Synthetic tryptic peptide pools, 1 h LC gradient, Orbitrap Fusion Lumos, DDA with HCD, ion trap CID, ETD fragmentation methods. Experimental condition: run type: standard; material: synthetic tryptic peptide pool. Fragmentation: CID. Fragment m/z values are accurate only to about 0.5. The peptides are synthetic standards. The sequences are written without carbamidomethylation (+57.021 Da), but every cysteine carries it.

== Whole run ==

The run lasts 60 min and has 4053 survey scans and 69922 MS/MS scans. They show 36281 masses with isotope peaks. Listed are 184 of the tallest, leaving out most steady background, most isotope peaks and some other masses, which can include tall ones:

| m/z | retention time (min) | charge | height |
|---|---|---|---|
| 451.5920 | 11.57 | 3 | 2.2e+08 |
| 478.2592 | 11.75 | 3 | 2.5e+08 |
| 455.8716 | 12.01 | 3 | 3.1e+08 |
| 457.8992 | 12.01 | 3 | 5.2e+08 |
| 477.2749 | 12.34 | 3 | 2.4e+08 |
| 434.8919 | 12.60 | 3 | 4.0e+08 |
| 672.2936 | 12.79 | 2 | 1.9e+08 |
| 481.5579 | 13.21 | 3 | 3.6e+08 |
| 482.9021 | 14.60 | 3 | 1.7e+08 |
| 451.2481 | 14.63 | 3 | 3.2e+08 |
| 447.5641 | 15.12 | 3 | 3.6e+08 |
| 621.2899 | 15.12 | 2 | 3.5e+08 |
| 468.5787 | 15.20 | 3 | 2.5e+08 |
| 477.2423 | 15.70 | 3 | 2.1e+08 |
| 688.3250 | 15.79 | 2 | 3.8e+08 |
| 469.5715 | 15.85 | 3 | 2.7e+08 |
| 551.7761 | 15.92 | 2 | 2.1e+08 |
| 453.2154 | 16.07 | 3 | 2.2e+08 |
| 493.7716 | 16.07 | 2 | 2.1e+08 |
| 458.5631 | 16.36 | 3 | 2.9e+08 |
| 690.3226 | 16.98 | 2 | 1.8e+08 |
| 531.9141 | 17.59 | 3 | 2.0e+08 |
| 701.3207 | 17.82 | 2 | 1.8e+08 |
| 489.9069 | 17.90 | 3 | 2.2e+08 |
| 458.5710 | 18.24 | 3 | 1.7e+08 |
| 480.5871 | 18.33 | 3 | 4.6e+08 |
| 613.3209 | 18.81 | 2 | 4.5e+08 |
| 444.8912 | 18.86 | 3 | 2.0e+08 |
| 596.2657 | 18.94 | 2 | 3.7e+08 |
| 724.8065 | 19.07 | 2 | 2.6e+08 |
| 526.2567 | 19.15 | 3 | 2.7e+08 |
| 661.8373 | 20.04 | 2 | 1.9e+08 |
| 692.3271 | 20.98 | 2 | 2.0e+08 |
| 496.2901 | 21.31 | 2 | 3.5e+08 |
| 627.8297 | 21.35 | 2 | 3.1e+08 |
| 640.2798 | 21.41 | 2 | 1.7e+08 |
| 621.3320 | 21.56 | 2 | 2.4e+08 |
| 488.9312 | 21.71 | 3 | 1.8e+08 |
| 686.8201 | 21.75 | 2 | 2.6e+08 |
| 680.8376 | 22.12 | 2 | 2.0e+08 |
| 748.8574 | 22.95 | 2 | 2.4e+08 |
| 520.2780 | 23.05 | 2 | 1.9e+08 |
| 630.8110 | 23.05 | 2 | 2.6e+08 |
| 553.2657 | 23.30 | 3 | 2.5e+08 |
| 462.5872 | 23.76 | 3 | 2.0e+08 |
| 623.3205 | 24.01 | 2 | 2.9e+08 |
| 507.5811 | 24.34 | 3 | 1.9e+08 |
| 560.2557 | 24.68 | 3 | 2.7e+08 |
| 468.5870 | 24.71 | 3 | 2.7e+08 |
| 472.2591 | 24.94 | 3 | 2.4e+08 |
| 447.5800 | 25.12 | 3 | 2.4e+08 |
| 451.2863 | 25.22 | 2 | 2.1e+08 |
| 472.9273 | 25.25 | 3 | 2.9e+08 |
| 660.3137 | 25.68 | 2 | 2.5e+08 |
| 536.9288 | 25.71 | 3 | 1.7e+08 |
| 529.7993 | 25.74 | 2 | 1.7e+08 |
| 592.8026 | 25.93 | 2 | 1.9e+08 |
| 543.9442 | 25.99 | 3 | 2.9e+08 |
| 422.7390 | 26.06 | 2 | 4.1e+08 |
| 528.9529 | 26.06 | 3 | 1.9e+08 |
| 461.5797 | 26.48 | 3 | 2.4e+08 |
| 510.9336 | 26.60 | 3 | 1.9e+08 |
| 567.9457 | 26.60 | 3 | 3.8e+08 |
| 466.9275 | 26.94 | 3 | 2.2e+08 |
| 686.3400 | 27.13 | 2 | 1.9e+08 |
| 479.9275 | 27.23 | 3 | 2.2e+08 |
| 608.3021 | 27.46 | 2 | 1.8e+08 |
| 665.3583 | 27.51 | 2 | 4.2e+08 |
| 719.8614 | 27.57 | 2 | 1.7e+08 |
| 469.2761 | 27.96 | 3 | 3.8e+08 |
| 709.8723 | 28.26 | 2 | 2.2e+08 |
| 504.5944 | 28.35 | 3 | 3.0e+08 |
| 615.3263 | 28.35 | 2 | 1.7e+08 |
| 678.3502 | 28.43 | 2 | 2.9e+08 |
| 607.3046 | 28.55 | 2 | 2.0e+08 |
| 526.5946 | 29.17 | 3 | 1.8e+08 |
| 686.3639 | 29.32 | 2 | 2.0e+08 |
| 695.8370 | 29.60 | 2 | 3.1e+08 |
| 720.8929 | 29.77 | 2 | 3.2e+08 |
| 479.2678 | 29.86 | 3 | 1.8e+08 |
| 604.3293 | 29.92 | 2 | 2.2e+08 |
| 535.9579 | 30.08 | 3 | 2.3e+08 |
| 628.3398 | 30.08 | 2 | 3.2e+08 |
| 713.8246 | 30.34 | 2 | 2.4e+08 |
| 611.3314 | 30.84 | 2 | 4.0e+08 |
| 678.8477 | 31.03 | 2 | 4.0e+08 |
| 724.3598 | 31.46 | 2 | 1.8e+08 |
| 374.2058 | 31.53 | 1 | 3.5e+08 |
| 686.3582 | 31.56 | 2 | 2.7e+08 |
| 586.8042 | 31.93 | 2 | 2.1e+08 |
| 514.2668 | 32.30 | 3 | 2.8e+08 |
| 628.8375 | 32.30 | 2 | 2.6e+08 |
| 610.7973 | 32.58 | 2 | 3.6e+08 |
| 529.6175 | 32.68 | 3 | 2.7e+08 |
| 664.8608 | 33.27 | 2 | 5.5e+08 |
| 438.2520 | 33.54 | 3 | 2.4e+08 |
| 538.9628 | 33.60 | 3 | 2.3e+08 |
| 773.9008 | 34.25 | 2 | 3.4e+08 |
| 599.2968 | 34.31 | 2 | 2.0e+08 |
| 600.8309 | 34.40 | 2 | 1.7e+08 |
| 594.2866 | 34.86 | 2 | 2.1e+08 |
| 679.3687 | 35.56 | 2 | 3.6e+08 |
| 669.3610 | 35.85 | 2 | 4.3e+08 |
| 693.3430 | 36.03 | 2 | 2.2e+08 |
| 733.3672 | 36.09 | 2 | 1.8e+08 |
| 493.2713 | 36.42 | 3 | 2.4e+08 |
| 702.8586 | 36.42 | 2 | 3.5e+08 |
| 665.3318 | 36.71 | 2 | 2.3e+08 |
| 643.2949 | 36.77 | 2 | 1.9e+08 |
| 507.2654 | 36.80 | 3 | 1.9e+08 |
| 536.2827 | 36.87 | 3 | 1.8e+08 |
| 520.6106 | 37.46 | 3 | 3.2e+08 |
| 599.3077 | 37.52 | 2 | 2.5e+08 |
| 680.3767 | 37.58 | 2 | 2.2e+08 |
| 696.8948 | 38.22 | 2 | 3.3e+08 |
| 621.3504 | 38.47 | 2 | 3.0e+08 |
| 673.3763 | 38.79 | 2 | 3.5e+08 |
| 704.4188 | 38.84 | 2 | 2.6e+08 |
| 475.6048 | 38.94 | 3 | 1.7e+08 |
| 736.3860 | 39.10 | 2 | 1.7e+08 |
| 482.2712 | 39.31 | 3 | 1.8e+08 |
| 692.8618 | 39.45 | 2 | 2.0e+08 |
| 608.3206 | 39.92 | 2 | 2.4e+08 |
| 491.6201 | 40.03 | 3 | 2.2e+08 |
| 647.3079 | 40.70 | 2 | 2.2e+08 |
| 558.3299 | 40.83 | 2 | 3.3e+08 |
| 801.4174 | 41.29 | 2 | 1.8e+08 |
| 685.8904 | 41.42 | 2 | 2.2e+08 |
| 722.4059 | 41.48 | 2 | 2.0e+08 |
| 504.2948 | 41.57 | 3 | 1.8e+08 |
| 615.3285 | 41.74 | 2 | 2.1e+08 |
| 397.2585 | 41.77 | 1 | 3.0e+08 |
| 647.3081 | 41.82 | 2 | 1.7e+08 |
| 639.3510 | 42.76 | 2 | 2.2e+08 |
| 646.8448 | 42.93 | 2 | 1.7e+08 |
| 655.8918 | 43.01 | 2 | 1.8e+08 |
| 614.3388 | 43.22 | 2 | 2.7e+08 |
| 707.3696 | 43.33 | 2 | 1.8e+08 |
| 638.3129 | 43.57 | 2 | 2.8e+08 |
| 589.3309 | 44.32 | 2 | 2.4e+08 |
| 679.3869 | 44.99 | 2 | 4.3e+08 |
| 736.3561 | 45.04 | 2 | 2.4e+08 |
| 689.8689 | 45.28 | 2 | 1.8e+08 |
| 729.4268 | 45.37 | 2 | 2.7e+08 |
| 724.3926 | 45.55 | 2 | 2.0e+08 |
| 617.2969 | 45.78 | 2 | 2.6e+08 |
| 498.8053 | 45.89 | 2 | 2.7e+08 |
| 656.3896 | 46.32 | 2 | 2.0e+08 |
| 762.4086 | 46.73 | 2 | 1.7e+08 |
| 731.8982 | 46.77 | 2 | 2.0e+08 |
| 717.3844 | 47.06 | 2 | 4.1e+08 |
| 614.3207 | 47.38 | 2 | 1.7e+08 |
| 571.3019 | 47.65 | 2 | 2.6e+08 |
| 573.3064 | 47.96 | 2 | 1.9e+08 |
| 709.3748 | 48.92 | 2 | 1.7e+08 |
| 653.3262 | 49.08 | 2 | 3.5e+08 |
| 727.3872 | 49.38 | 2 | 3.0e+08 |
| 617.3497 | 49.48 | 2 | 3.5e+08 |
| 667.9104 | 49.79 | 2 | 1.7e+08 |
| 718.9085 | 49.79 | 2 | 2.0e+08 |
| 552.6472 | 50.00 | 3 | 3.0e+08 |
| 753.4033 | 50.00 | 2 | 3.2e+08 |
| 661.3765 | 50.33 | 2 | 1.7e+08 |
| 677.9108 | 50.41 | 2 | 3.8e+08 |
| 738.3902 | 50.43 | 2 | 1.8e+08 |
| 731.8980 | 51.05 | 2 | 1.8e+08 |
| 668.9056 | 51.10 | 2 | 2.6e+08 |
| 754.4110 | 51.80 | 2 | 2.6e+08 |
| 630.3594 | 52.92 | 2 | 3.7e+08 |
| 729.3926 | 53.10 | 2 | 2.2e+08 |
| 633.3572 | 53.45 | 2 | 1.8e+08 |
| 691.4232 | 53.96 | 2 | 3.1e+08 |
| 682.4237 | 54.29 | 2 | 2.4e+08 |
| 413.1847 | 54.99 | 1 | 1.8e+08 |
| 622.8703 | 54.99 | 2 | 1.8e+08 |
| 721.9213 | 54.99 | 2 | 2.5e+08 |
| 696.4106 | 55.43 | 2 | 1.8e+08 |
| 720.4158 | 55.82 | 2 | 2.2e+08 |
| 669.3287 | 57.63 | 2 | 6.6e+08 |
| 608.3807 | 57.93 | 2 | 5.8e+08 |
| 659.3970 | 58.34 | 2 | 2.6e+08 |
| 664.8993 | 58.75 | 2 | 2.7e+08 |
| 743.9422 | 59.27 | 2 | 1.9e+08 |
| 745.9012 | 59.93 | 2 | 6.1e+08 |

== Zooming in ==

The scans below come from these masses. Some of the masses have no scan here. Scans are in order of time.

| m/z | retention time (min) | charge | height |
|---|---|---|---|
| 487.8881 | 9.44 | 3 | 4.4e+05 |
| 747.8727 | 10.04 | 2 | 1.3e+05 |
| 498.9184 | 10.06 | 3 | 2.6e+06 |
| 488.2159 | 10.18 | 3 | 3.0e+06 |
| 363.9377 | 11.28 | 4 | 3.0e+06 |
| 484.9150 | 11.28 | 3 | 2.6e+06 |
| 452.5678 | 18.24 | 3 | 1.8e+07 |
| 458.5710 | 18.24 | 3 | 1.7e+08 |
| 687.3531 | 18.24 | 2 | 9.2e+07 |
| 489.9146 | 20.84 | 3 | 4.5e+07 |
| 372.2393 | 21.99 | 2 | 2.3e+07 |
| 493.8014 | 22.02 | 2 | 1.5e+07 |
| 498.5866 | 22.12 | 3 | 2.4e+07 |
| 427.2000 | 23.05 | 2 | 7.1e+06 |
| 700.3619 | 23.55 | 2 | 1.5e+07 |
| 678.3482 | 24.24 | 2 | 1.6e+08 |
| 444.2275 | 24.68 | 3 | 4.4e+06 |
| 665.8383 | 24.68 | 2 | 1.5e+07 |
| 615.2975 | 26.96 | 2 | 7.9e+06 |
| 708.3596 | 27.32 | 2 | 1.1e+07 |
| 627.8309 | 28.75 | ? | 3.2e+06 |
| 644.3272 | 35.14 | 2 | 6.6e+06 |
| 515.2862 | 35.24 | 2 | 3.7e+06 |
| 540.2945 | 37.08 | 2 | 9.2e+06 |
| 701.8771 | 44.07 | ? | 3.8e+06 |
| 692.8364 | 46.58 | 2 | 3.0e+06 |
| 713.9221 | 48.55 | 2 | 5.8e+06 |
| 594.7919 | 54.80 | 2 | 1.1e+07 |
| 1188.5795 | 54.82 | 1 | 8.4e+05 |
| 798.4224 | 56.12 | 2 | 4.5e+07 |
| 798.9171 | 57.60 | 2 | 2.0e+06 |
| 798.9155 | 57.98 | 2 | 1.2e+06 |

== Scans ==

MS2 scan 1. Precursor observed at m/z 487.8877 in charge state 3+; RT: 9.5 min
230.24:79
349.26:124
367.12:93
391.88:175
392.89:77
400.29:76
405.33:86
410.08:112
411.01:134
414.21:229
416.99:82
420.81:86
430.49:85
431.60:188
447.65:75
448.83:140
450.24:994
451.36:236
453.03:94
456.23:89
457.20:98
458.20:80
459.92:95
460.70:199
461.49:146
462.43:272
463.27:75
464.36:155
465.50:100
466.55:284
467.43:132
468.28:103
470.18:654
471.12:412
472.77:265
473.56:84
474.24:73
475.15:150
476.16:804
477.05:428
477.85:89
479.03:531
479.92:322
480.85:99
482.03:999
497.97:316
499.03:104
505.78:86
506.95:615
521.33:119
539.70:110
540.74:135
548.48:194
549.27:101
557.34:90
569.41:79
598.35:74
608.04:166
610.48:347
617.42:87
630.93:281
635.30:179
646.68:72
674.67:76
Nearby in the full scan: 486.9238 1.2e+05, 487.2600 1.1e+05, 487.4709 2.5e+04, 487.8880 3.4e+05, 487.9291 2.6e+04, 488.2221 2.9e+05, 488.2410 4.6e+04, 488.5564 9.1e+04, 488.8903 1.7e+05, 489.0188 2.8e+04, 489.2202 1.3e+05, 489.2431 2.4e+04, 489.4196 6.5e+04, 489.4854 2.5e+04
First choice: TQHPTDM(+15.99)NATSSR
Posterior probability: 99%
Assigned peaks: {"b2": 230.24, "y3": 349.26, "b3": 367.12, "y7++": 391.88, "b7++": 414.21, "y4": 450.24, "y4 M+1": 451.36, "b4": 464.36, "precursor-H2O+++": 482.03, "b9++": 506.95, "y5": 521.33, "y10++ or b10-H2O++": 548.48, "b10++": 557.34, "y6": 635.30}

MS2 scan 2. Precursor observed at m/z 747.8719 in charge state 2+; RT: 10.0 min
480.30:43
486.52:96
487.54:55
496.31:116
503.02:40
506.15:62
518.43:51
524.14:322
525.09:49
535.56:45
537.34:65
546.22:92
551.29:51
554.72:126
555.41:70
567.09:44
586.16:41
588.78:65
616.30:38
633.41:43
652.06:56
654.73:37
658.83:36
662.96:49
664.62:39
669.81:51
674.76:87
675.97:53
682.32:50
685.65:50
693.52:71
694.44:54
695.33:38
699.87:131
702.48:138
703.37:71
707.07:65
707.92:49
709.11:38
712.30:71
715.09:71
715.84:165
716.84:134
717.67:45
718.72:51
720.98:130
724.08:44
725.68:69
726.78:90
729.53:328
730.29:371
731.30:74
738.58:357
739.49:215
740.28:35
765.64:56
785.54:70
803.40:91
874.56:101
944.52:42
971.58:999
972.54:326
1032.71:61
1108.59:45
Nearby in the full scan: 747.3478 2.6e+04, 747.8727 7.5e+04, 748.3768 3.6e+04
First choice: (+42.01)-SQEHPASQTSKPR
Posterior probability: 80%
Also possible: other (prob. 20%)
Assigned peaks: {"y9++": 486.52, "a4": 496.31, "b4-H2O": 506.15, "b4": 524.14, "b4 M+1": 525.09, "y10++": 554.72, "precursor-H2O++": 738.58, "y7-H2O": 785.54, "y7": 803.40, "y8": 874.56, "y9": 971.58, "y9 M+1": 972.54, "y10": 1108.59}

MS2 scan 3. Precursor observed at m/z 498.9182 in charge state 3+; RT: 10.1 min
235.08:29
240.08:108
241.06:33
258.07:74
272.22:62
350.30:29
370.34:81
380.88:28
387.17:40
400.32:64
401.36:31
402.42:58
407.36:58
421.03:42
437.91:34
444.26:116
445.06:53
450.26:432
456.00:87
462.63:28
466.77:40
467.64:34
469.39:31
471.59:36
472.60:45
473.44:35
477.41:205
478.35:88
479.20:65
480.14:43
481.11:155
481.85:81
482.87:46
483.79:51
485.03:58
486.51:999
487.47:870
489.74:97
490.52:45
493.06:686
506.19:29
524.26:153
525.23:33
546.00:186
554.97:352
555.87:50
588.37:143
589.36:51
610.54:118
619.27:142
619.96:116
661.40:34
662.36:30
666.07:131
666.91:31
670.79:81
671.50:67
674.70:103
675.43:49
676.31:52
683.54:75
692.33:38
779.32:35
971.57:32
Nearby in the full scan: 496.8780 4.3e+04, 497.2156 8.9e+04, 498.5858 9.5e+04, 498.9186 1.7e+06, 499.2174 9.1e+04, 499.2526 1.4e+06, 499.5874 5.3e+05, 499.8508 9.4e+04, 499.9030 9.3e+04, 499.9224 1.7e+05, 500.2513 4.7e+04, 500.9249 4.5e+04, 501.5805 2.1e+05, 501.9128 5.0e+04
First choice: (+42.01)-SQEHPASQTSKPR
Posterior probability: 85%
Also possible: other (prob. 15%)
Assigned peaks: {"b2-H2O": 240.08, "b2": 258.07, "y2": 272.22, "y10+++ or b3-NH3": 370.34, "b3": 387.17, "y3": 400.32, "y7++": 402.42, "y8++": 437.91, "y12+++": 456.00, "y4-H2O": 469.39, "y9-H2O++": 477.41, "y9++": 486.51, "precursor-H2O+++": 493.06, "b4-H2O": 506.19, "b4": 524.26, "b4 M+1": 525.23, "y10-H2O++": 546.00, "y10++": 554.97, "y5": 588.37, "y5 M+1": 589.36, "y11-H2O++": 610.54, "y11++": 619.27, "y12++": 683.54, "b6": 692.33, "b7": 779.32, "y9": 971.57}

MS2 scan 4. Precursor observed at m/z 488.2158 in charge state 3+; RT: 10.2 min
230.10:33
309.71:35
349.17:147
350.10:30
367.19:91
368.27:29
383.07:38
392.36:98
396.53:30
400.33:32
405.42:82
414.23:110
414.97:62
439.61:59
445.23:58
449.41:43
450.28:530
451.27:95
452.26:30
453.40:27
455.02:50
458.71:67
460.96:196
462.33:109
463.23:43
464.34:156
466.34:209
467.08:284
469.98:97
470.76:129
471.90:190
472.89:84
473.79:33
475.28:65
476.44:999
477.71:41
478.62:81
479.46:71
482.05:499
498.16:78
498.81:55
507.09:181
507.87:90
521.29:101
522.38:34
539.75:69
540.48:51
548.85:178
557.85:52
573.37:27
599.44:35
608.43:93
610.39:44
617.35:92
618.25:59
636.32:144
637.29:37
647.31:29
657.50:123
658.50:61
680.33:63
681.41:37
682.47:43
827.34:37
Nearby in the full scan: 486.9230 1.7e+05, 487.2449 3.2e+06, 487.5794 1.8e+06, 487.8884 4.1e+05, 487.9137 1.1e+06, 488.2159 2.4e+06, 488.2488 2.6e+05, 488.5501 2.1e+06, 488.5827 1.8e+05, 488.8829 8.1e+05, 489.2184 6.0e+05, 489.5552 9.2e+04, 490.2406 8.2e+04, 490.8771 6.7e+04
Relative to scan 1, the neutral mass is about 0.98 Da heavier. Shared peaks include scan 1's b3, b4, b7++, b9++, y3, y4, y5 and y7++.
First choice: TQHPTDM(+15.99)N(+0.98)ATSSR
Posterior probability: 98%
Assigned peaks: {"b2": 230.10, "y3": 349.17, "y3 M+1": 350.10, "b3": 367.19, "b3 M+1": 368.27, "y7++": 392.36, "b7-H2O++": 405.42, "b7++": 414.23, "y4": 450.28, "y4 M+1": 451.27, "b4": 464.34, "b8++": 471.90, "precursor-H2O+++": 482.05, "b9++": 507.09, "y5": 521.29, "y5 M+1": 522.38, "y10++ or b10-H2O++": 548.85, "b10++": 557.85, "y11-H2O++": 608.43, "y11++": 617.35, "y6": 636.32, "y6 M+1": 637.29, "b6": 680.33, "b7": 827.34}

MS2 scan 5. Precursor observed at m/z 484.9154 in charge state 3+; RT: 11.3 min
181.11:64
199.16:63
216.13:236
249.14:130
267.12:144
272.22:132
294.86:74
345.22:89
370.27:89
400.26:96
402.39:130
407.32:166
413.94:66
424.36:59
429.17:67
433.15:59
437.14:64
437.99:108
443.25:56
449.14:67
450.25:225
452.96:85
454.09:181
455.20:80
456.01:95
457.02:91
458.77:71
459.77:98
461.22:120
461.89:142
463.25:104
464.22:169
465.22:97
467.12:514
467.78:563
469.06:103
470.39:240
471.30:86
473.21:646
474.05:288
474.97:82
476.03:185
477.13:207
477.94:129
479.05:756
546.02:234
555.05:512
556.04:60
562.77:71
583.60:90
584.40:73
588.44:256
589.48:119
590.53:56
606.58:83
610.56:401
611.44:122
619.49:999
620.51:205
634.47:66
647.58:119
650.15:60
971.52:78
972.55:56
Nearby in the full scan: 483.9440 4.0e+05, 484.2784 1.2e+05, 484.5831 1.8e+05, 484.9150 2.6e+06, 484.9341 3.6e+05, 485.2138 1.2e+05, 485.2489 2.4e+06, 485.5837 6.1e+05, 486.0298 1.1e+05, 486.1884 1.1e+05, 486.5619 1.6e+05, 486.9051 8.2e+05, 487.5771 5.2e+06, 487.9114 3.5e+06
Relative to scan 3, this peptide measures about 42.01 Da lighter. The peaks in common include that scan's y2, y3, y5, y7++, y8++, y9, y10++ and y11++. Moved by the same mass: that scan's b2 to 216.13, b3 to 345.22, b6 to 650.15.
First choice: SQEHPASQTSKPR
Posterior probability: 99%
Assigned peaks: {"b2-NH3": 199.16, "b2": 216.13, "y2": 272.22, "y5++": 294.86, "b3": 345.22, "y3": 400.26, "y7++": 402.39, "b8-H2O++": 424.36, "b8++": 433.15, "y8++": 437.99, "b4-H2O": 464.22, "y4-NH3": 470.39, "y4-NH3 M+1": 471.30, "precursor-H2O+++": 479.05, "y10++": 555.05, "y5": 588.44, "y5 M+1": 589.48, "y11-H2O++": 610.56, "y11++": 619.49, "b6": 650.15, "y9": 971.52, "y9 M+1": 972.55}

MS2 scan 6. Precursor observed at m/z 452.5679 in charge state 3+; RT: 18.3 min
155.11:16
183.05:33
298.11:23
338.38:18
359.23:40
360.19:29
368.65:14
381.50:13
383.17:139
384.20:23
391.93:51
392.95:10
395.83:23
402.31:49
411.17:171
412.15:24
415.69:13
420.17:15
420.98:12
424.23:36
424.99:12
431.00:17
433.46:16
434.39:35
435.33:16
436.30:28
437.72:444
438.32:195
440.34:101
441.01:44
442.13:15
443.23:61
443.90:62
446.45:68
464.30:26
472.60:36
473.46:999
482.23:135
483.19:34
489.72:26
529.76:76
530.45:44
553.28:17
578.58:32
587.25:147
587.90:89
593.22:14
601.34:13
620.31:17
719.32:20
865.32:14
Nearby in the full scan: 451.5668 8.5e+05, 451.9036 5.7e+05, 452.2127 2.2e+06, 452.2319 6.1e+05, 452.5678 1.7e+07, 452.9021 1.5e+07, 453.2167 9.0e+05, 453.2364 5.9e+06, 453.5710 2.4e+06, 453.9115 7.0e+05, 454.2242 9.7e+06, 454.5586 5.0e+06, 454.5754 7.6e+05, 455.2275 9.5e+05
First choice: E(-18.01)ADLAAQEEAAKK
Posterior probability: 70%
Also possible: EAD(-18.01)LAAQEEAAKK (prob. 20%); other (prob. 10%)
Positional isomers that this scan does not fully resolve.
Assigned peaks (top candidate): {"b2": 183.05, "b3": 298.11, "a4": 383.17, "y7++": 402.31, "b4": 411.17, "b4 M+1": 412.15, "y8++": 437.72, "y9++": 473.46, "b5": 482.23, "b5 M+1": 483.19, "y10++": 529.76, "y11++": 587.25}

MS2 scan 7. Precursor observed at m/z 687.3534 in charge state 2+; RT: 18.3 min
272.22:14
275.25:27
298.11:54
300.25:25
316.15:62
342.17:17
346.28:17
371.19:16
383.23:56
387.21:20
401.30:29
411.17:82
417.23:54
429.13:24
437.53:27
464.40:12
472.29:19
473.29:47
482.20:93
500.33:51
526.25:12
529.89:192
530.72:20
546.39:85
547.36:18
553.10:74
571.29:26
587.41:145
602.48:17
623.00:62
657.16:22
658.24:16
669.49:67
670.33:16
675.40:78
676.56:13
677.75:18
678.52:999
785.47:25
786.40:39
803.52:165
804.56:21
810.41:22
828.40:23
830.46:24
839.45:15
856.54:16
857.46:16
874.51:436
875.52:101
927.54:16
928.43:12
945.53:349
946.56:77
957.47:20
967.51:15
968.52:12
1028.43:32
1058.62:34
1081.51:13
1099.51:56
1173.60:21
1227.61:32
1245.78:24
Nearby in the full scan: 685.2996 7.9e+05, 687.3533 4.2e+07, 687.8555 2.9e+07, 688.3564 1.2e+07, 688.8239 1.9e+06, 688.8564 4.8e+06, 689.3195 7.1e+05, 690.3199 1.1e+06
First choice: EADLAAQEEAAKK
Posterior probability: 99%
Assigned peaks: {"y2": 275.25, "b3-H2O": 298.11, "b3": 316.15, "y3": 346.28, "a4": 401.30, "b4-H2O": 411.17, "y4": 417.23, "y9++": 473.29, "b5-H2O": 482.20, "b5": 500.33, "y10++": 529.89, "y5": 546.39, "y5 M+1": 547.36, "b6": 571.29, "y11++": 587.41, "y12++": 623.00, "y6": 675.40, "y6 M+1": 676.56, "precursor-H2O++": 678.52, "y7-H2O": 785.47, "y7-NH3": 786.40, "y7": 803.52, "y7 M+1": 804.56, "b8-H2O": 810.41, "b8": 828.40, "y8": 874.51, "y8 M+1": 875.52, "y9": 945.53, "y9 M+1": 946.56, "b9": 957.47, "b10": 1028.43, "y10": 1058.62, "b11": 1099.51, "y11": 1173.60}

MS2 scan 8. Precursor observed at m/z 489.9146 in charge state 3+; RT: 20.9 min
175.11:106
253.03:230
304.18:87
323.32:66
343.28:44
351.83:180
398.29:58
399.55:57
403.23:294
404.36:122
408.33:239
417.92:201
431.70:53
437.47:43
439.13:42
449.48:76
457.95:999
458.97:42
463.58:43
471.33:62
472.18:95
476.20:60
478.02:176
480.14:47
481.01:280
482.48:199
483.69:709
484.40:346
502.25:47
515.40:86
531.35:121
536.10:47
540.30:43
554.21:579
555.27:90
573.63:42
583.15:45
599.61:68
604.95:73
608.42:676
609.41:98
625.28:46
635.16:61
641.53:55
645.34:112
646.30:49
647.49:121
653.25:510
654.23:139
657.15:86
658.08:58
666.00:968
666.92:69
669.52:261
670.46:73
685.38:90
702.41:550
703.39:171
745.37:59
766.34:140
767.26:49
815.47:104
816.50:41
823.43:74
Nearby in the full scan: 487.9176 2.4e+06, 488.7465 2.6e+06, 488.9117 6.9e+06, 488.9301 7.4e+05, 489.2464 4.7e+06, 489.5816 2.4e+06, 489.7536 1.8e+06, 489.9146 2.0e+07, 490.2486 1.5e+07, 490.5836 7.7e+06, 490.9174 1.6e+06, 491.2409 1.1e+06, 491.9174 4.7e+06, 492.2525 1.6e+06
First choice: HDGEDVLGNKVER
Posterior probability: 99%
Assigned peaks: {"y1": 175.11, "b2": 253.03, "y2": 304.18, "y6++": 351.83, "y3": 403.23, "y7++": 408.33, "b4": 439.13, "y8++": 457.95, "y9++": 515.40, "y4": 531.35, "b5": 554.21, "b5 M+1": 555.27, "y11++": 608.42, "y5": 645.34, "y5 M+1": 646.30, "b12++": 647.49, "b6": 653.25, "b6 M+1": 654.23, "y12++": 666.00, "y6-NH3": 685.38, "y6": 702.41, "y6 M+1": 703.39, "b7": 766.34, "b7 M+1": 767.26, "y7": 815.47, "y7 M+1": 816.50, "b8": 823.43}

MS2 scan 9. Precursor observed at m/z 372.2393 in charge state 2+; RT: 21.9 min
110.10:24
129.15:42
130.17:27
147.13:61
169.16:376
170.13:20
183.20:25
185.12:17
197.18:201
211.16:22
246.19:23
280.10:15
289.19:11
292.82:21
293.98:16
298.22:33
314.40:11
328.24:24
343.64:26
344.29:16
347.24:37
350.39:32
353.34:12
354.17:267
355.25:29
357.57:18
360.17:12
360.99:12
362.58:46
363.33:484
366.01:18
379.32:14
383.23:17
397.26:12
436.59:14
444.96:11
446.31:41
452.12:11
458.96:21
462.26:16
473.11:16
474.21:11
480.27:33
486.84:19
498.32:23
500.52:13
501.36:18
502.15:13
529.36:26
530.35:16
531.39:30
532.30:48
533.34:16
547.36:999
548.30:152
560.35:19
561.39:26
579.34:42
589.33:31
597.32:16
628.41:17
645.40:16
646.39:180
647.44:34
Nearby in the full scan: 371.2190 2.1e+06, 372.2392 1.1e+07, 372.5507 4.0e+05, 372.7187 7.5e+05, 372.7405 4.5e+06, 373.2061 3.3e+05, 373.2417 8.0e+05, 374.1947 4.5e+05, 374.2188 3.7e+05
First choice: PVTVTVK
Posterior probability: 99%
Assigned peaks: {"y1-H2O": 129.15, "y1": 147.13, "a2": 169.16, "b2": 197.18, "y2": 246.19, "b3": 298.22, "y3": 347.24, "precursor-H2O++": 363.33, "y4": 446.31, "b5-H2O": 480.27, "b5": 498.32, "y5-H2O": 529.36, "y5": 547.36, "y5 M+1": 548.30, "b6-H2O": 579.34, "y6": 646.39, "y6 M+1": 647.44}

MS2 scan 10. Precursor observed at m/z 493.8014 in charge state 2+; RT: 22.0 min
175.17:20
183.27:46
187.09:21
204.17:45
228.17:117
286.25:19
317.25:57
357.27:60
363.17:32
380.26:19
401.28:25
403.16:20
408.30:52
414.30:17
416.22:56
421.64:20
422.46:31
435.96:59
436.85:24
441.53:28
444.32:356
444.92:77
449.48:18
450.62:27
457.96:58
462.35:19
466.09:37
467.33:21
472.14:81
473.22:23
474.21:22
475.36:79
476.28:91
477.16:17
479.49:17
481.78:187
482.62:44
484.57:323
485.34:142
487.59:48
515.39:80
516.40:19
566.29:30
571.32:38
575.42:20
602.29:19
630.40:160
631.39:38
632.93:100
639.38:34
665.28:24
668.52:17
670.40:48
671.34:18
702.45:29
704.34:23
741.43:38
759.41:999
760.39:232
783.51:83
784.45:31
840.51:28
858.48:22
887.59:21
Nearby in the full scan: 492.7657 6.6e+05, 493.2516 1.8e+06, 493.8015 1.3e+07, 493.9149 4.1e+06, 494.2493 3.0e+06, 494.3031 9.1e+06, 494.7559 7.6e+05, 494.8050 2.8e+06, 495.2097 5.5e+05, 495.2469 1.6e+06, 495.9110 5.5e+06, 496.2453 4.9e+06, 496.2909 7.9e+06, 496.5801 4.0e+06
First choice: VKEDVVLGK
Posterior probability: 99%
Assigned peaks: {"y2-NH3": 187.09, "y2": 204.17, "b2": 228.17, "y3": 317.25, "b3": 357.27, "y4": 416.22, "y8++": 444.32, "b4": 472.14, "b4 M+1": 473.22, "precursor-H2O++": 484.57, "y5": 515.39, "y5 M+1": 516.40, "b5": 571.32, "y6": 630.40, "y6 M+1": 631.39, "b6": 670.40, "b6 M+1": 671.34, "y7-H2O": 741.43, "y7": 759.41, "y7 M+1": 760.39, "b7": 783.51, "b7 M+1": 784.45, "b8": 840.51, "y8": 887.59}

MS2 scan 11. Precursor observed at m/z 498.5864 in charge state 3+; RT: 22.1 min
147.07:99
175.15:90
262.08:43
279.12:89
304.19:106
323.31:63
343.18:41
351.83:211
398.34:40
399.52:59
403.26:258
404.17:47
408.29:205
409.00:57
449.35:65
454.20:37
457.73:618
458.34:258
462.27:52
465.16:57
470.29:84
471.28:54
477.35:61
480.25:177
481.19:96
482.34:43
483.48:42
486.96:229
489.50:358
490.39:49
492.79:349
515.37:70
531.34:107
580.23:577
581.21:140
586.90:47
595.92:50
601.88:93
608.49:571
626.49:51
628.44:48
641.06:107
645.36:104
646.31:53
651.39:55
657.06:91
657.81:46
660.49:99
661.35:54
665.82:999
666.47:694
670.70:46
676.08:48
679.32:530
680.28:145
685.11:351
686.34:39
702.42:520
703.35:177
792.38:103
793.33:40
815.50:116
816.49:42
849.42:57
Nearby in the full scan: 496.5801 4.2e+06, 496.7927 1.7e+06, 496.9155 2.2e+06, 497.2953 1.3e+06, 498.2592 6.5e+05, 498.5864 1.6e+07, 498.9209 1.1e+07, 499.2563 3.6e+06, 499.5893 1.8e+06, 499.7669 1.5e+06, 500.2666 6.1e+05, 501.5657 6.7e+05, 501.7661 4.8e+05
Against scan 8, the neutral mass is about 26.02 Da heavier. Recurring here: scan 8's y6, y6++, y7, y7++, y8++, y9++, y11++ and y12++. Moved by the same mass: that scan's b2 to 279.12, b4 to 465.16, b5 to 580.23, b6 to 679.32, b7 to 792.38.
First choice: (+26.02)-HDGEDVLGNKVER
Posterior probability: 85%
Also possible: other (prob. 15%)
Assigned peaks: {"y1": 175.15, "b2": 279.12, "y2": 304.19, "y5++": 323.31, "y6++": 351.83, "y3": 403.26, "y3 M+1": 404.17, "y7++": 408.29, "y8++": 457.73, "b4": 465.16, "precursor-H2O+++": 492.79, "y9++": 515.37, "y4": 531.34, "b5": 580.23, "b5 M+1": 581.21, "b11++": 595.92, "y11++": 608.49, "y5": 645.36, "y5 M+1": 646.31, "y12-H2O++": 657.06, "b12++": 660.49, "y12++": 665.82, "b6": 679.32, "b6 M+1": 680.28, "y6": 702.42, "y6 M+1": 703.35, "b7": 792.38, "b7 M+1": 793.33, "y7": 815.50, "y7 M+1": 816.49, "b8": 849.42}

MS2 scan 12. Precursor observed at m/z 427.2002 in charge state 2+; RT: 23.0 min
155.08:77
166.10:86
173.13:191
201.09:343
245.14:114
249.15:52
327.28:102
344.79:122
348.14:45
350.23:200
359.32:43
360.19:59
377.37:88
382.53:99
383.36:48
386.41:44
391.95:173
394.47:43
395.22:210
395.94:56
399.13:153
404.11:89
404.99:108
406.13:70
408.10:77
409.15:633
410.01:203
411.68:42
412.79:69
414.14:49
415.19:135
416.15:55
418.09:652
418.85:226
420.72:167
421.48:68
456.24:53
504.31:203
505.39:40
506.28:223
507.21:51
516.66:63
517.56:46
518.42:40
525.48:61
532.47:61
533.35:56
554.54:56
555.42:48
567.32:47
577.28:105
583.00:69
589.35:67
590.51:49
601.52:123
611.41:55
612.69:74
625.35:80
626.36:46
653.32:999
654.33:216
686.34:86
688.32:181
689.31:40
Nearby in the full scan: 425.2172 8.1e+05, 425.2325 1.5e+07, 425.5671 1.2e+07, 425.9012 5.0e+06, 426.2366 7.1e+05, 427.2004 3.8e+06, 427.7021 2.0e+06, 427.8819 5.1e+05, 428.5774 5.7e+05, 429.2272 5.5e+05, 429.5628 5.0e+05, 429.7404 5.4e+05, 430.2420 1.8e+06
First choice: AEM(+15.99)RPSF
Posterior probability: 99%
Assigned peaks: {"y1": 166.10, "a2": 173.13, "b2": 201.09, "y5++": 327.28, "b6++": 344.79, "b3": 348.14, "y3": 350.23, "y6++": 391.95, "precursor-H2O++": 418.09, "b4": 504.31, "b4 M+1": 505.39, "y4": 506.28, "y4 M+1": 507.21, "y5": 653.32, "y5 M+1": 654.33, "b6": 688.32, "b6 M+1": 689.31}

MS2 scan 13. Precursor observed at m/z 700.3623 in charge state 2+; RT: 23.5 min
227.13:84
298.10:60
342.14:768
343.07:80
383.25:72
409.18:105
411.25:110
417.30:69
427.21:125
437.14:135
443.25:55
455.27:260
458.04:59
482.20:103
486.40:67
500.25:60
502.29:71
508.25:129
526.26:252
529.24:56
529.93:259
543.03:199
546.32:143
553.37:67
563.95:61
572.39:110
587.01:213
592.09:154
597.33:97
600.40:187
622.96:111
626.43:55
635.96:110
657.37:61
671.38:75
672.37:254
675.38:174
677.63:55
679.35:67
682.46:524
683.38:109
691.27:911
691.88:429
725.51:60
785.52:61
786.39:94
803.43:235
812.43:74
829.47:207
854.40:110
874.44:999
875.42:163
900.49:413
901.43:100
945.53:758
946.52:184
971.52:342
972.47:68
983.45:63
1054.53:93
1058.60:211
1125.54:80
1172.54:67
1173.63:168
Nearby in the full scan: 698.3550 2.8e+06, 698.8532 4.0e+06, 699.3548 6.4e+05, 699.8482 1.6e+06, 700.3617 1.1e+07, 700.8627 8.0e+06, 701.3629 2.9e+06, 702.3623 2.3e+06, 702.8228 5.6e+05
Relative to scan 7, this peptide measures about 26.02 Da heavier. The peaks in common include that scan's y6, y7, y8, y9, y10, y10++, y11 and y12++. Moved by the same mass: that scan's b3 to 342.14, b5 to 526.26, b6 to 597.33, b8 to 854.40, b9 to 983.45.
First choice: (+26.02)-EADLAAQEEAAKK
Posterior probability: 85%
Also possible: other (prob. 15%)
Assigned peaks: {"b2": 227.13, "b3": 342.14, "y4": 417.30, "a4": 427.21, "b4-H2O": 437.14, "b4": 455.27, "b5-H2O": 508.25, "b5": 526.26, "y5-NH3": 529.24, "y10++": 529.93, "y5": 546.32, "b6": 597.33, "y12++": 622.96, "y6-H2O": 657.37, "y6": 675.38, "precursor-H2O++": 691.27, "b7": 725.51, "y7-H2O": 785.52, "y7-NH3": 786.39, "y7": 803.43, "b8": 854.40, "y8": 874.44, "y8 M+1": 875.42, "y9": 945.53, "y9 M+1": 946.52, "b9": 983.45, "b10": 1054.53, "y10": 1058.60, "b11": 1125.54, "y11": 1173.63}

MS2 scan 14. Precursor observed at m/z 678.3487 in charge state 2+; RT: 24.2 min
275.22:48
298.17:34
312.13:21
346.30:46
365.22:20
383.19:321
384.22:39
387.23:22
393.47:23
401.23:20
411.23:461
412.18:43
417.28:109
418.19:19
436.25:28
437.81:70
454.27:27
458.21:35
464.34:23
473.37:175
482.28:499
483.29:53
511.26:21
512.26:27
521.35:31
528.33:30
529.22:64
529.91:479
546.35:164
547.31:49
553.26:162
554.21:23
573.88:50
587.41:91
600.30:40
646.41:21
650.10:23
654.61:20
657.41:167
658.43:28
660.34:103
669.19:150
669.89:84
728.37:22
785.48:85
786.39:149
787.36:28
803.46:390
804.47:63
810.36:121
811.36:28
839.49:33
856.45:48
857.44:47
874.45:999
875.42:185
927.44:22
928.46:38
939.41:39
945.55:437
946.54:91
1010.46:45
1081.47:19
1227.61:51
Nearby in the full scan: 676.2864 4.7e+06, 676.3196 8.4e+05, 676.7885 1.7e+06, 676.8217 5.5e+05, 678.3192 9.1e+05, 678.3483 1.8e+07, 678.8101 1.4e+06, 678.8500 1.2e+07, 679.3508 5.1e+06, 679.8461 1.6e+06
Against scan 7, this peptide measures about 18.01 Da lighter. Recurring here: that scan's y4, y5, y7, y8, y9, y9++, y10++ and y11++. Shifted by that mass: scan 7's b3 to 298.17, b5 to 482.28, b6 to 553.26, b8 to 810.36, b9 to 939.41.
First choice: E(-18.01)ADLAAQEEAAKK
Posterior probability: 75%
Also possible: EAD(-18.01)LAAQEEAAKK (prob. 10%); other (prob. 15%)
Positional isomers that this scan does not fully resolve.
Assigned peaks (top candidate): {"y2": 275.22, "b3": 298.17, "y3": 346.30, "a4": 383.19, "b4": 411.23, "b4 M+1": 412.18, "y4": 417.28, "y4 M+1": 418.19, "y8++": 437.81, "a5": 454.27, "y9++": 473.37, "b5": 482.28, "b5 M+1": 483.29, "y5-H2O": 528.33, "y10++": 529.91, "y5": 546.35, "y5 M+1": 547.31, "b6": 553.26, "b6 M+1": 554.21, "y11++": 587.41, "y6-H2O": 657.41, "precursor-H2O++": 669.19, "y7-H2O": 785.48, "y7-NH3": 786.39, "y7-NH3 M+1": 787.36, "y7": 803.46, "y7 M+1": 804.47, "b8": 810.36, "b8 M+1": 811.36, "y8-H2O": 856.45, "y8": 874.45, "y8 M+1": 875.42, "y9-H2O": 927.44, "y9-NH3": 928.46, "b9": 939.41, "y9": 945.55, "y9 M+1": 946.54, "b10": 1010.46, "b11": 1081.47, "y12-NH3": 1227.61}

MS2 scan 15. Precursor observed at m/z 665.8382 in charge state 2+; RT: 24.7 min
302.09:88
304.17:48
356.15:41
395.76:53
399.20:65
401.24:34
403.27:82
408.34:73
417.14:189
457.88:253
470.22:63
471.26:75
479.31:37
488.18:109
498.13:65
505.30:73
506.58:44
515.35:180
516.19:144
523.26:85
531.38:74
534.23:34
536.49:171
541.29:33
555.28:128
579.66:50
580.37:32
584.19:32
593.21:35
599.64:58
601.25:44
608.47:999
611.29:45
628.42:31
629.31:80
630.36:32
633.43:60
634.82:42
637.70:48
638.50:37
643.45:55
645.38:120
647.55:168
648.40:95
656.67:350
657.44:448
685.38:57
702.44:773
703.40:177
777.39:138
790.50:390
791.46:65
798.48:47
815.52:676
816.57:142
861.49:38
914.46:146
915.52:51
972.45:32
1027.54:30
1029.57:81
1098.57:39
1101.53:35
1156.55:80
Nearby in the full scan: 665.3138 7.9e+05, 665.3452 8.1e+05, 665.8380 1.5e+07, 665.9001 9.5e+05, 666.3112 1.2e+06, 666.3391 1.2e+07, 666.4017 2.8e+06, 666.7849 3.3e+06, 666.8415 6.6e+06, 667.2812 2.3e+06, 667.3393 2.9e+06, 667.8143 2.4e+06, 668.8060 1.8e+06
Relative to scan 8, the neutral mass is about 137.06 Da lighter. Recurring here: that scan's y4, y5, y6, y7, y7++, y8++, y9++ and y11++. Moved by the same mass: that scan's b4 to 302.09 (b3 here), b5 to 417.14 (b4 here), b6 to 516.19 (b5 here), b7 to 629.31 (b6 here).
First choice: DGEDVLGNKVER
Posterior probability: 99%
Assigned peaks: {"b3": 302.09, "y2": 304.17, "y3": 403.27, "y7++": 408.34, "b4": 417.14, "y8++": 457.88, "a5": 488.18, "b5-H2O": 498.13, "y9++": 515.35, "b5": 516.19, "y4": 531.38, "a6": 601.25, "y11++": 608.47, "b6-H2O": 611.29, "y5-NH3": 628.42, "b6": 629.31, "b6 M+1": 630.36, "y5": 645.38, "precursor-H2O++": 656.67, "y6-NH3": 685.38, "y6": 702.44, "y6 M+1": 703.40, "y7-NH3": 798.48, "y7": 815.52, "y7 M+1": 816.57, "y8": 914.46, "y8 M+1": 915.52, "b10": 1027.54, "y9": 1029.57, "b11": 1156.55}

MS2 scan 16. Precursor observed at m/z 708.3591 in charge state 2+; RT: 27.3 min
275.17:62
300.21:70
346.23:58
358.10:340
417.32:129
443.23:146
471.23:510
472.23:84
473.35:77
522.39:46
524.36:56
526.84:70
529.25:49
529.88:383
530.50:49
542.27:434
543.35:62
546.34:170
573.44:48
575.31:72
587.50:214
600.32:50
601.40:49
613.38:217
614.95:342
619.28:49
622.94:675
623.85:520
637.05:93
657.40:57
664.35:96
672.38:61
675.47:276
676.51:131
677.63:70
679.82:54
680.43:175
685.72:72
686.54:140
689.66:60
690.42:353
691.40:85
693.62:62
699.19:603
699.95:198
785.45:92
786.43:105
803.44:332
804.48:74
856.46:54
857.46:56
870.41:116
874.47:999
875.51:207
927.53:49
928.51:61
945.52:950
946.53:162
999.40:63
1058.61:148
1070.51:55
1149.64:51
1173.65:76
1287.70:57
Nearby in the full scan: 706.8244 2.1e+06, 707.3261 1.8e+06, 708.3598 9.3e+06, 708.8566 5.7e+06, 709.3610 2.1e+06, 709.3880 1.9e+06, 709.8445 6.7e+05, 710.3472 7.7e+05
Relative to scan 7, the neutral mass is about 42.01 Da heavier. The peaks in common include scan 7's y7, y8, y9, y10, y10++, y11, y11++ and y12++. Shifted by that mass: that scan's b3 to 358.10, b5 to 542.27, b6 to 613.38, b8 to 870.41, b9 to 999.40.
First choice: (+42.01)-EADLAAQEEAAKK
Posterior probability: 90%
Assigned peaks: {"y2": 275.17, "y3": 346.23, "b3": 358.10, "y4": 417.32, "a4": 443.23, "b4": 471.23, "b4 M+1": 472.23, "b5-H2O": 524.36, "y5-NH3": 529.25, "y10++": 529.88, "b5": 542.27, "b5 M+1": 543.35, "y5": 546.34, "y11++": 587.50, "b6": 613.38, "y12++": 622.94, "y6-H2O": 657.40, "y6": 675.47, "y6 M+1": 676.51, "precursor-H2O++": 699.19, "y7-H2O": 785.45, "y7-NH3": 786.43, "y7": 803.44, "y7 M+1": 804.48, "y8-H2O": 856.46, "y8-NH3": 857.46, "b8": 870.41, "y8": 874.47, "y8 M+1": 875.51, "y9-H2O": 927.53, "y9-NH3": 928.51, "y9": 945.52, "y9 M+1": 946.53, "b9": 999.40, "y10": 1058.61, "b10": 1070.51, "y11": 1173.65}

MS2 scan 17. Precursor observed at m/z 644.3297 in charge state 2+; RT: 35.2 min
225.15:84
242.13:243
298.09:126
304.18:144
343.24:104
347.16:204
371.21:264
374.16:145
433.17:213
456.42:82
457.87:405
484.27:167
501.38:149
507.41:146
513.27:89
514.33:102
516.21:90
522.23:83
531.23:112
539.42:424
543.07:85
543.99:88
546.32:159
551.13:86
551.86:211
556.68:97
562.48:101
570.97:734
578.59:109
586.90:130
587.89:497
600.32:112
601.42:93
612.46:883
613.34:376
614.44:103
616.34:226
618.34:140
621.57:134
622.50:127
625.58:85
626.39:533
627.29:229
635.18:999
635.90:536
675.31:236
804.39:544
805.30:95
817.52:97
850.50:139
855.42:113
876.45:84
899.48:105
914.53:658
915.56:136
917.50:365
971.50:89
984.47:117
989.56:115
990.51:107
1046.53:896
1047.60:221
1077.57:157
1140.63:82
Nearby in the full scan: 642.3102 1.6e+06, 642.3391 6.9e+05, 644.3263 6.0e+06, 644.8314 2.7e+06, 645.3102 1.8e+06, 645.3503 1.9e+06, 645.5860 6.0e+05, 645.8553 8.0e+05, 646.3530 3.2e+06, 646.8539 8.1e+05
First choice: LQEIEELERE
Posterior probability: 99%
Assigned peaks: {"b2-NH3": 225.15, "b2": 242.13, "y2": 304.18, "a3": 343.24, "b3": 371.21, "y3": 433.17, "b4": 484.27, "y4": 546.32, "b9++": 570.97, "y9++": 587.89, "precursor-H2O++": 635.18, "y5": 675.31, "y6": 804.39, "y6 M+1": 805.30, "b7": 855.42, "y7-H2O": 899.48, "y7": 917.50, "b8": 984.47, "y8": 1046.53, "y8 M+1": 1047.60, "b9": 1140.63}

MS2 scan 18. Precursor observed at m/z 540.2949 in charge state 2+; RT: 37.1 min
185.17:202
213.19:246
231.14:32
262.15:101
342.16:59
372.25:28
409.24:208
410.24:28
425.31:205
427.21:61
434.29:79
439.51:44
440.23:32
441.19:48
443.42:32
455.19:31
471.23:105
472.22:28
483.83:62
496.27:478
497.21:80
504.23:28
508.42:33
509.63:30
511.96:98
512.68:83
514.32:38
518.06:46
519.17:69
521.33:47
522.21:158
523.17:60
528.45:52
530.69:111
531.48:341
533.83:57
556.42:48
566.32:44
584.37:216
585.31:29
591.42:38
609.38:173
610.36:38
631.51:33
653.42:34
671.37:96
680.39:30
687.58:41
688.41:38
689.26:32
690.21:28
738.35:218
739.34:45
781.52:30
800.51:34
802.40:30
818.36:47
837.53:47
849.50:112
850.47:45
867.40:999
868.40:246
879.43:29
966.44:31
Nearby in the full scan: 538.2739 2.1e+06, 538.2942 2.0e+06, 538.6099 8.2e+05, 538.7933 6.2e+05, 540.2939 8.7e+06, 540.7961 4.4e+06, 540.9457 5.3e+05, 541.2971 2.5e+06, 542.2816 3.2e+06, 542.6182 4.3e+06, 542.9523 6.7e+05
First choice: LVEELSFSR
Posterior probability: 99%
Assigned peaks: {"a2": 185.17, "b2": 213.19, "y2": 262.15, "b3": 342.16, "y3": 409.24, "y3 M+1": 410.24, "y7-H2O++": 425.31, "b4": 471.23, "b4 M+1": 472.22, "y4": 496.27, "y4 M+1": 497.21, "precursor-H2O++": 531.48, "b5-H2O": 566.32, "b5": 584.37, "b5 M+1": 585.31, "y5-H2O": 591.42, "y5": 609.38, "y5 M+1": 610.36, "b6-H2O": 653.42, "b6": 671.37, "y6": 738.35, "y6 M+1": 739.34, "b7-H2O": 800.51, "b7": 818.36, "y7-H2O": 849.50, "y7": 867.40, "y7 M+1": 868.40, "y8": 966.44}

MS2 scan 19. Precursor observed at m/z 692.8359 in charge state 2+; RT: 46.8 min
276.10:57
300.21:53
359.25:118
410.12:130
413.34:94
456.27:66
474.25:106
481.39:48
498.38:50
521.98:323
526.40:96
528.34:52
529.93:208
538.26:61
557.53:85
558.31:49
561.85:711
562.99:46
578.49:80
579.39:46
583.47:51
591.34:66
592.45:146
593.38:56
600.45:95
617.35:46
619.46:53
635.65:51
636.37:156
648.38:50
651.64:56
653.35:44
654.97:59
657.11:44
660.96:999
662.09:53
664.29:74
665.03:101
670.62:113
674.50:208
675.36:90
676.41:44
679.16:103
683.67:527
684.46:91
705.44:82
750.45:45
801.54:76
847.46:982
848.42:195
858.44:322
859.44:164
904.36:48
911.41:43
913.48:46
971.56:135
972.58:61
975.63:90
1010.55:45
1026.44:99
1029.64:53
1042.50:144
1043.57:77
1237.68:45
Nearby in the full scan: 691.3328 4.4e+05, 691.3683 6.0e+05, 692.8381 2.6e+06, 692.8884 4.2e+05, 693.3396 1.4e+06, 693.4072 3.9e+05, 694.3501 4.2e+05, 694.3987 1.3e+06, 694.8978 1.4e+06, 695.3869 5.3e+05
First choice: FDM(+15.99)KPFEDALR
Posterior probability: 99%
Assigned peaks: {"y3": 359.25, "b3": 410.12, "y4-H2O": 456.27, "y4": 474.25, "b4": 538.26, "y9++": 561.85, "b5-H2O": 617.35, "y10++": 619.46, "precursor-H2O++": 683.67, "y6": 750.45, "y7": 847.46, "y7 M+1": 848.42, "b7": 911.41, "y8": 975.63, "b8": 1026.44, "y10": 1237.68}

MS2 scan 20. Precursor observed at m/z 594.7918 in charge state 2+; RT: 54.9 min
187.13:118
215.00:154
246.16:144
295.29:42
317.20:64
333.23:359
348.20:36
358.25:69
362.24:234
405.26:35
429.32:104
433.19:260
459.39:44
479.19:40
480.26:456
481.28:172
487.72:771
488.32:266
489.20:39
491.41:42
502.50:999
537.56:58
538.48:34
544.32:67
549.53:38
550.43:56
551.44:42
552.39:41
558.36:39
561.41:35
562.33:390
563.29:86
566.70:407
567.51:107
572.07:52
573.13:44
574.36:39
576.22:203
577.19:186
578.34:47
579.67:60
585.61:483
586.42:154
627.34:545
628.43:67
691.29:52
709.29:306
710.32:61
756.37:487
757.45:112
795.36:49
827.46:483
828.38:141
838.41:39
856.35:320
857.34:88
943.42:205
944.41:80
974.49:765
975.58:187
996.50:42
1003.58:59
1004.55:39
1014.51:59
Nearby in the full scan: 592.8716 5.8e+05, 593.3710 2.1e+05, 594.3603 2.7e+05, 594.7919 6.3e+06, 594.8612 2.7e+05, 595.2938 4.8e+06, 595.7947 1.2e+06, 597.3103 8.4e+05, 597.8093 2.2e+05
First choice: DVFAEFFSAR
Posterior probability: 99%
Assigned peaks: {"a2": 187.13, "b2": 215.00, "y2": 246.16, "y3": 333.23, "b3": 362.24, "a4": 405.26, "b4": 433.19, "y4": 480.26, "y4 M+1": 481.28, "y8++": 487.72, "b5-H2O": 544.32, "b5": 562.33, "b5 M+1": 563.29, "precursor-H2O++": 585.61, "y5": 627.34, "y5 M+1": 628.43, "b6-H2O": 691.29, "b6": 709.29, "b6 M+1": 710.32, "y6": 756.37, "y6 M+1": 757.45, "y7": 827.46, "y7 M+1": 828.38, "b7-H2O": 838.41, "b7": 856.35, "b7 M+1": 857.34, "b8": 943.42, "b8 M+1": 944.41, "y8": 974.49, "y8 M+1": 975.58, "b9-H2O": 996.50, "b9": 1014.51}

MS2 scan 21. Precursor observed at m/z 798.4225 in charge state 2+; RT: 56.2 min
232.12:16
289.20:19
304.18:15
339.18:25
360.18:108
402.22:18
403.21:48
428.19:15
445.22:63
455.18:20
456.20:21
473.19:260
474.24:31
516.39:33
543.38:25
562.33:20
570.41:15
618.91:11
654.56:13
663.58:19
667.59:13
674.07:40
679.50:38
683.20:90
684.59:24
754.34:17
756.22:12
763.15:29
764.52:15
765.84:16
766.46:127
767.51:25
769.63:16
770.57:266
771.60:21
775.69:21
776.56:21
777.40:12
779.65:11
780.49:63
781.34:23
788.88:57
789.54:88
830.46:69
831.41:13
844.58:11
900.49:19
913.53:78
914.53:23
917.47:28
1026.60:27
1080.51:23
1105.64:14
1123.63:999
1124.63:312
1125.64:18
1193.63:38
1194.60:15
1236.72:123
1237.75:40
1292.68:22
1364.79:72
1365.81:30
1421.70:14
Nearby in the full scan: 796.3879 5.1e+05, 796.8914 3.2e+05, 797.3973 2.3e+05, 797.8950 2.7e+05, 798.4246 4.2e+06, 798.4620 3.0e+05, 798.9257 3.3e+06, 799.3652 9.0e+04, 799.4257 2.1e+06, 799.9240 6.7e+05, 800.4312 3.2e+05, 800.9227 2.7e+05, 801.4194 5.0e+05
First choice: ACQLPLFSYIVER
Posterior probability: 99%
Assigned peaks: {"b2": 232.12, "y2": 304.18, "b3": 360.18, "y3": 403.21, "a4": 445.22, "b4-H2O": 455.18, "b4-NH3": 456.20, "b4": 473.19, "b4 M+1": 474.24, "y4": 516.39, "y9++": 562.33, "y5": 679.50, "y11++ or b6": 683.20, "y12++": 763.15, "y6": 766.46, "y6 M+1": 767.51, "precursor-H2O++": 789.54, "b7": 830.46, "b7 M+1": 831.41, "y7": 913.53, "y7 M+1": 914.53, "b8": 917.47, "y8": 1026.60, "b9": 1080.51, "y9-H2O": 1105.64, "y9": 1123.63, "y9 M+1": 1124.63, "b10": 1193.63, "b10 M+1": 1194.60, "y10": 1236.72, "y10 M+1": 1237.75, "b11": 1292.68, "y11": 1364.79, "y11 M+1": 1365.81, "b12": 1421.70}

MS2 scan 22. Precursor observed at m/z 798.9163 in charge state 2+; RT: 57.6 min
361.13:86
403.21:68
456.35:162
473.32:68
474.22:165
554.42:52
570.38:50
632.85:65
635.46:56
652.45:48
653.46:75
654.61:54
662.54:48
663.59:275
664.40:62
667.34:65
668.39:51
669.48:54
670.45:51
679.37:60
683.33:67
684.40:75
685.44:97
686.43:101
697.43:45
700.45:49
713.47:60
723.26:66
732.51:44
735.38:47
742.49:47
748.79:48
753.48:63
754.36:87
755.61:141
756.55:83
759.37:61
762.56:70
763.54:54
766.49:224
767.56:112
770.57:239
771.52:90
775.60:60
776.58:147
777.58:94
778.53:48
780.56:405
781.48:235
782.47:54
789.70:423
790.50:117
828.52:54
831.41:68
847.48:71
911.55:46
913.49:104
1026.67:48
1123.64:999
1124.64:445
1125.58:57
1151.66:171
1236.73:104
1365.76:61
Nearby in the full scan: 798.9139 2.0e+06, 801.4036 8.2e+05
Against scan 21, this peptide measures about 0.99 Da heavier. Recurring here: scan 21's y3, y5, y6, y7, y8, y9 and y10.
First choice: ACQ(+0.98)LPLFSYIVER
Posterior probability: 98%
Assigned peaks: {"b3": 361.13, "y3": 403.21, "b4-H2O": 456.35, "b4": 474.22, "b6-NH3": 667.34, "y5": 679.37, "b6": 684.40, "y12-H2O++": 754.36, "y6": 766.49, "y6 M+1": 767.56, "precursor-H2O++": 789.70, "b7": 831.41, "y7": 913.49, "y8": 1026.67, "y9": 1123.64, "y9 M+1": 1124.64, "y10": 1236.73, "y11": 1365.76}

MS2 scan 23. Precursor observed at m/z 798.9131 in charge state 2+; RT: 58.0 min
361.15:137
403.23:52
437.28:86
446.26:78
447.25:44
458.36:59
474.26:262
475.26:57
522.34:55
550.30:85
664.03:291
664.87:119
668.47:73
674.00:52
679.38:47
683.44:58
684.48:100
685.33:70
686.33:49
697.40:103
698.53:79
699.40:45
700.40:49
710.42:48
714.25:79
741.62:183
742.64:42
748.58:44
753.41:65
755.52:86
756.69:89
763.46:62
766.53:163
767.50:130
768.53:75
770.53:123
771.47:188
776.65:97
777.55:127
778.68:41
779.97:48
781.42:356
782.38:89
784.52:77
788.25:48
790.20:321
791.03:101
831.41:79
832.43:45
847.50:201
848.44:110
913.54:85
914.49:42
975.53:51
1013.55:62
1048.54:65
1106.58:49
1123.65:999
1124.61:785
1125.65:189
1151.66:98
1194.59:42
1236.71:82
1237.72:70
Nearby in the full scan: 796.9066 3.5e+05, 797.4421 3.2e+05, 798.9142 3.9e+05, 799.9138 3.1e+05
Same precursor as scan 22 and at about the same time. The peaks in common include scan 22's b6, b7, y3, y5, y6, y7, y9 and y10.
First choice: ACQ(+0.98)LPLFSYIVER
Posterior probability: 98%
Assigned peaks: {"b3": 361.15, "y3": 403.23, "a4": 446.26, "b4": 474.26, "b4 M+1": 475.26, "y5": 679.38, "y11++": 683.44, "b6": 684.48, "y12++": 763.46, "y6": 766.53, "precursor-H2O++": 790.20, "b7": 831.41, "b7 M+1": 832.43, "y7": 913.54, "y7 M+1": 914.49, "y9-NH3": 1106.58, "y9": 1123.65, "y9 M+1": 1124.61, "b10": 1194.59, "y10": 1236.71, "y10 M+1": 1237.72}

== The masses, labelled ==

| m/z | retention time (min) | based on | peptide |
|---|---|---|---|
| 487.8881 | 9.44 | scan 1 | TQHPTDM(+15.99)NATSSR |
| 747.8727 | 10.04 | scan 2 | (+42.01)-SQEHPASQTSKPR (uncertain) |
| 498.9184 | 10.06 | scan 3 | (+42.01)-SQEHPASQTSKPR |
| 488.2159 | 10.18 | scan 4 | TQHPTDM(+15.99)N(+0.98)ATSSR |
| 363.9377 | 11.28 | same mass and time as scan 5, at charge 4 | SQEHPASQTSKPR |
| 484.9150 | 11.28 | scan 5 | SQEHPASQTSKPR |
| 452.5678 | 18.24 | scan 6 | E(-18.01)ADLAAQEEAAKK (site uncertain) |
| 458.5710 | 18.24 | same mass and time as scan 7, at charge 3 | EADLAAQEEAAKK |
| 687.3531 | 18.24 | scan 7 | EADLAAQEEAAKK |
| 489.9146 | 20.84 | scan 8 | HDGEDVLGNKVER |
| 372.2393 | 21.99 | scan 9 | PVTVTVK |
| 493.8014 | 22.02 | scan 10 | VKEDVVLGK |
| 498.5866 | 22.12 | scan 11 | (+26.02)-HDGEDVLGNKVER |
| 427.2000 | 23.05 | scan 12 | AEM(+15.99)RPSF |
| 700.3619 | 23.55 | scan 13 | (+26.02)-EADLAAQEEAAKK |
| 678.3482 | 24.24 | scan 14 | E(-18.01)ADLAAQEEAAKK (site uncertain) |
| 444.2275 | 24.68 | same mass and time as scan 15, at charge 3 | DGEDVLGNKVER |
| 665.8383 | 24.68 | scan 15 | DGEDVLGNKVER |
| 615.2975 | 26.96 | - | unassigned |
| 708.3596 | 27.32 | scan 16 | (+42.01)-EADLAAQEEAAKK |
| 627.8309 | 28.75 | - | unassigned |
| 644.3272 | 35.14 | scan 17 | LQEIEELERE |
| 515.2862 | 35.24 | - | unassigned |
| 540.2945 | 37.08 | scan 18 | LVEELSFSR |
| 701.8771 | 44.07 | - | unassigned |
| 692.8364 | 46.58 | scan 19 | FDM(+15.99)KPFEDALR |
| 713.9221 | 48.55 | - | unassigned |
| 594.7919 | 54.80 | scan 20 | DVFAEFFSAR |
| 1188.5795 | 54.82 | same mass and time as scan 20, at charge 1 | DVFAEFFSAR |
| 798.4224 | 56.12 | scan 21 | ACQLPLFSYIVER |
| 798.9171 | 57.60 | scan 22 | ACQ(+0.98)LPLFSYIVER |
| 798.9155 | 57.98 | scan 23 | ACQ(+0.98)LPLFSYIVER |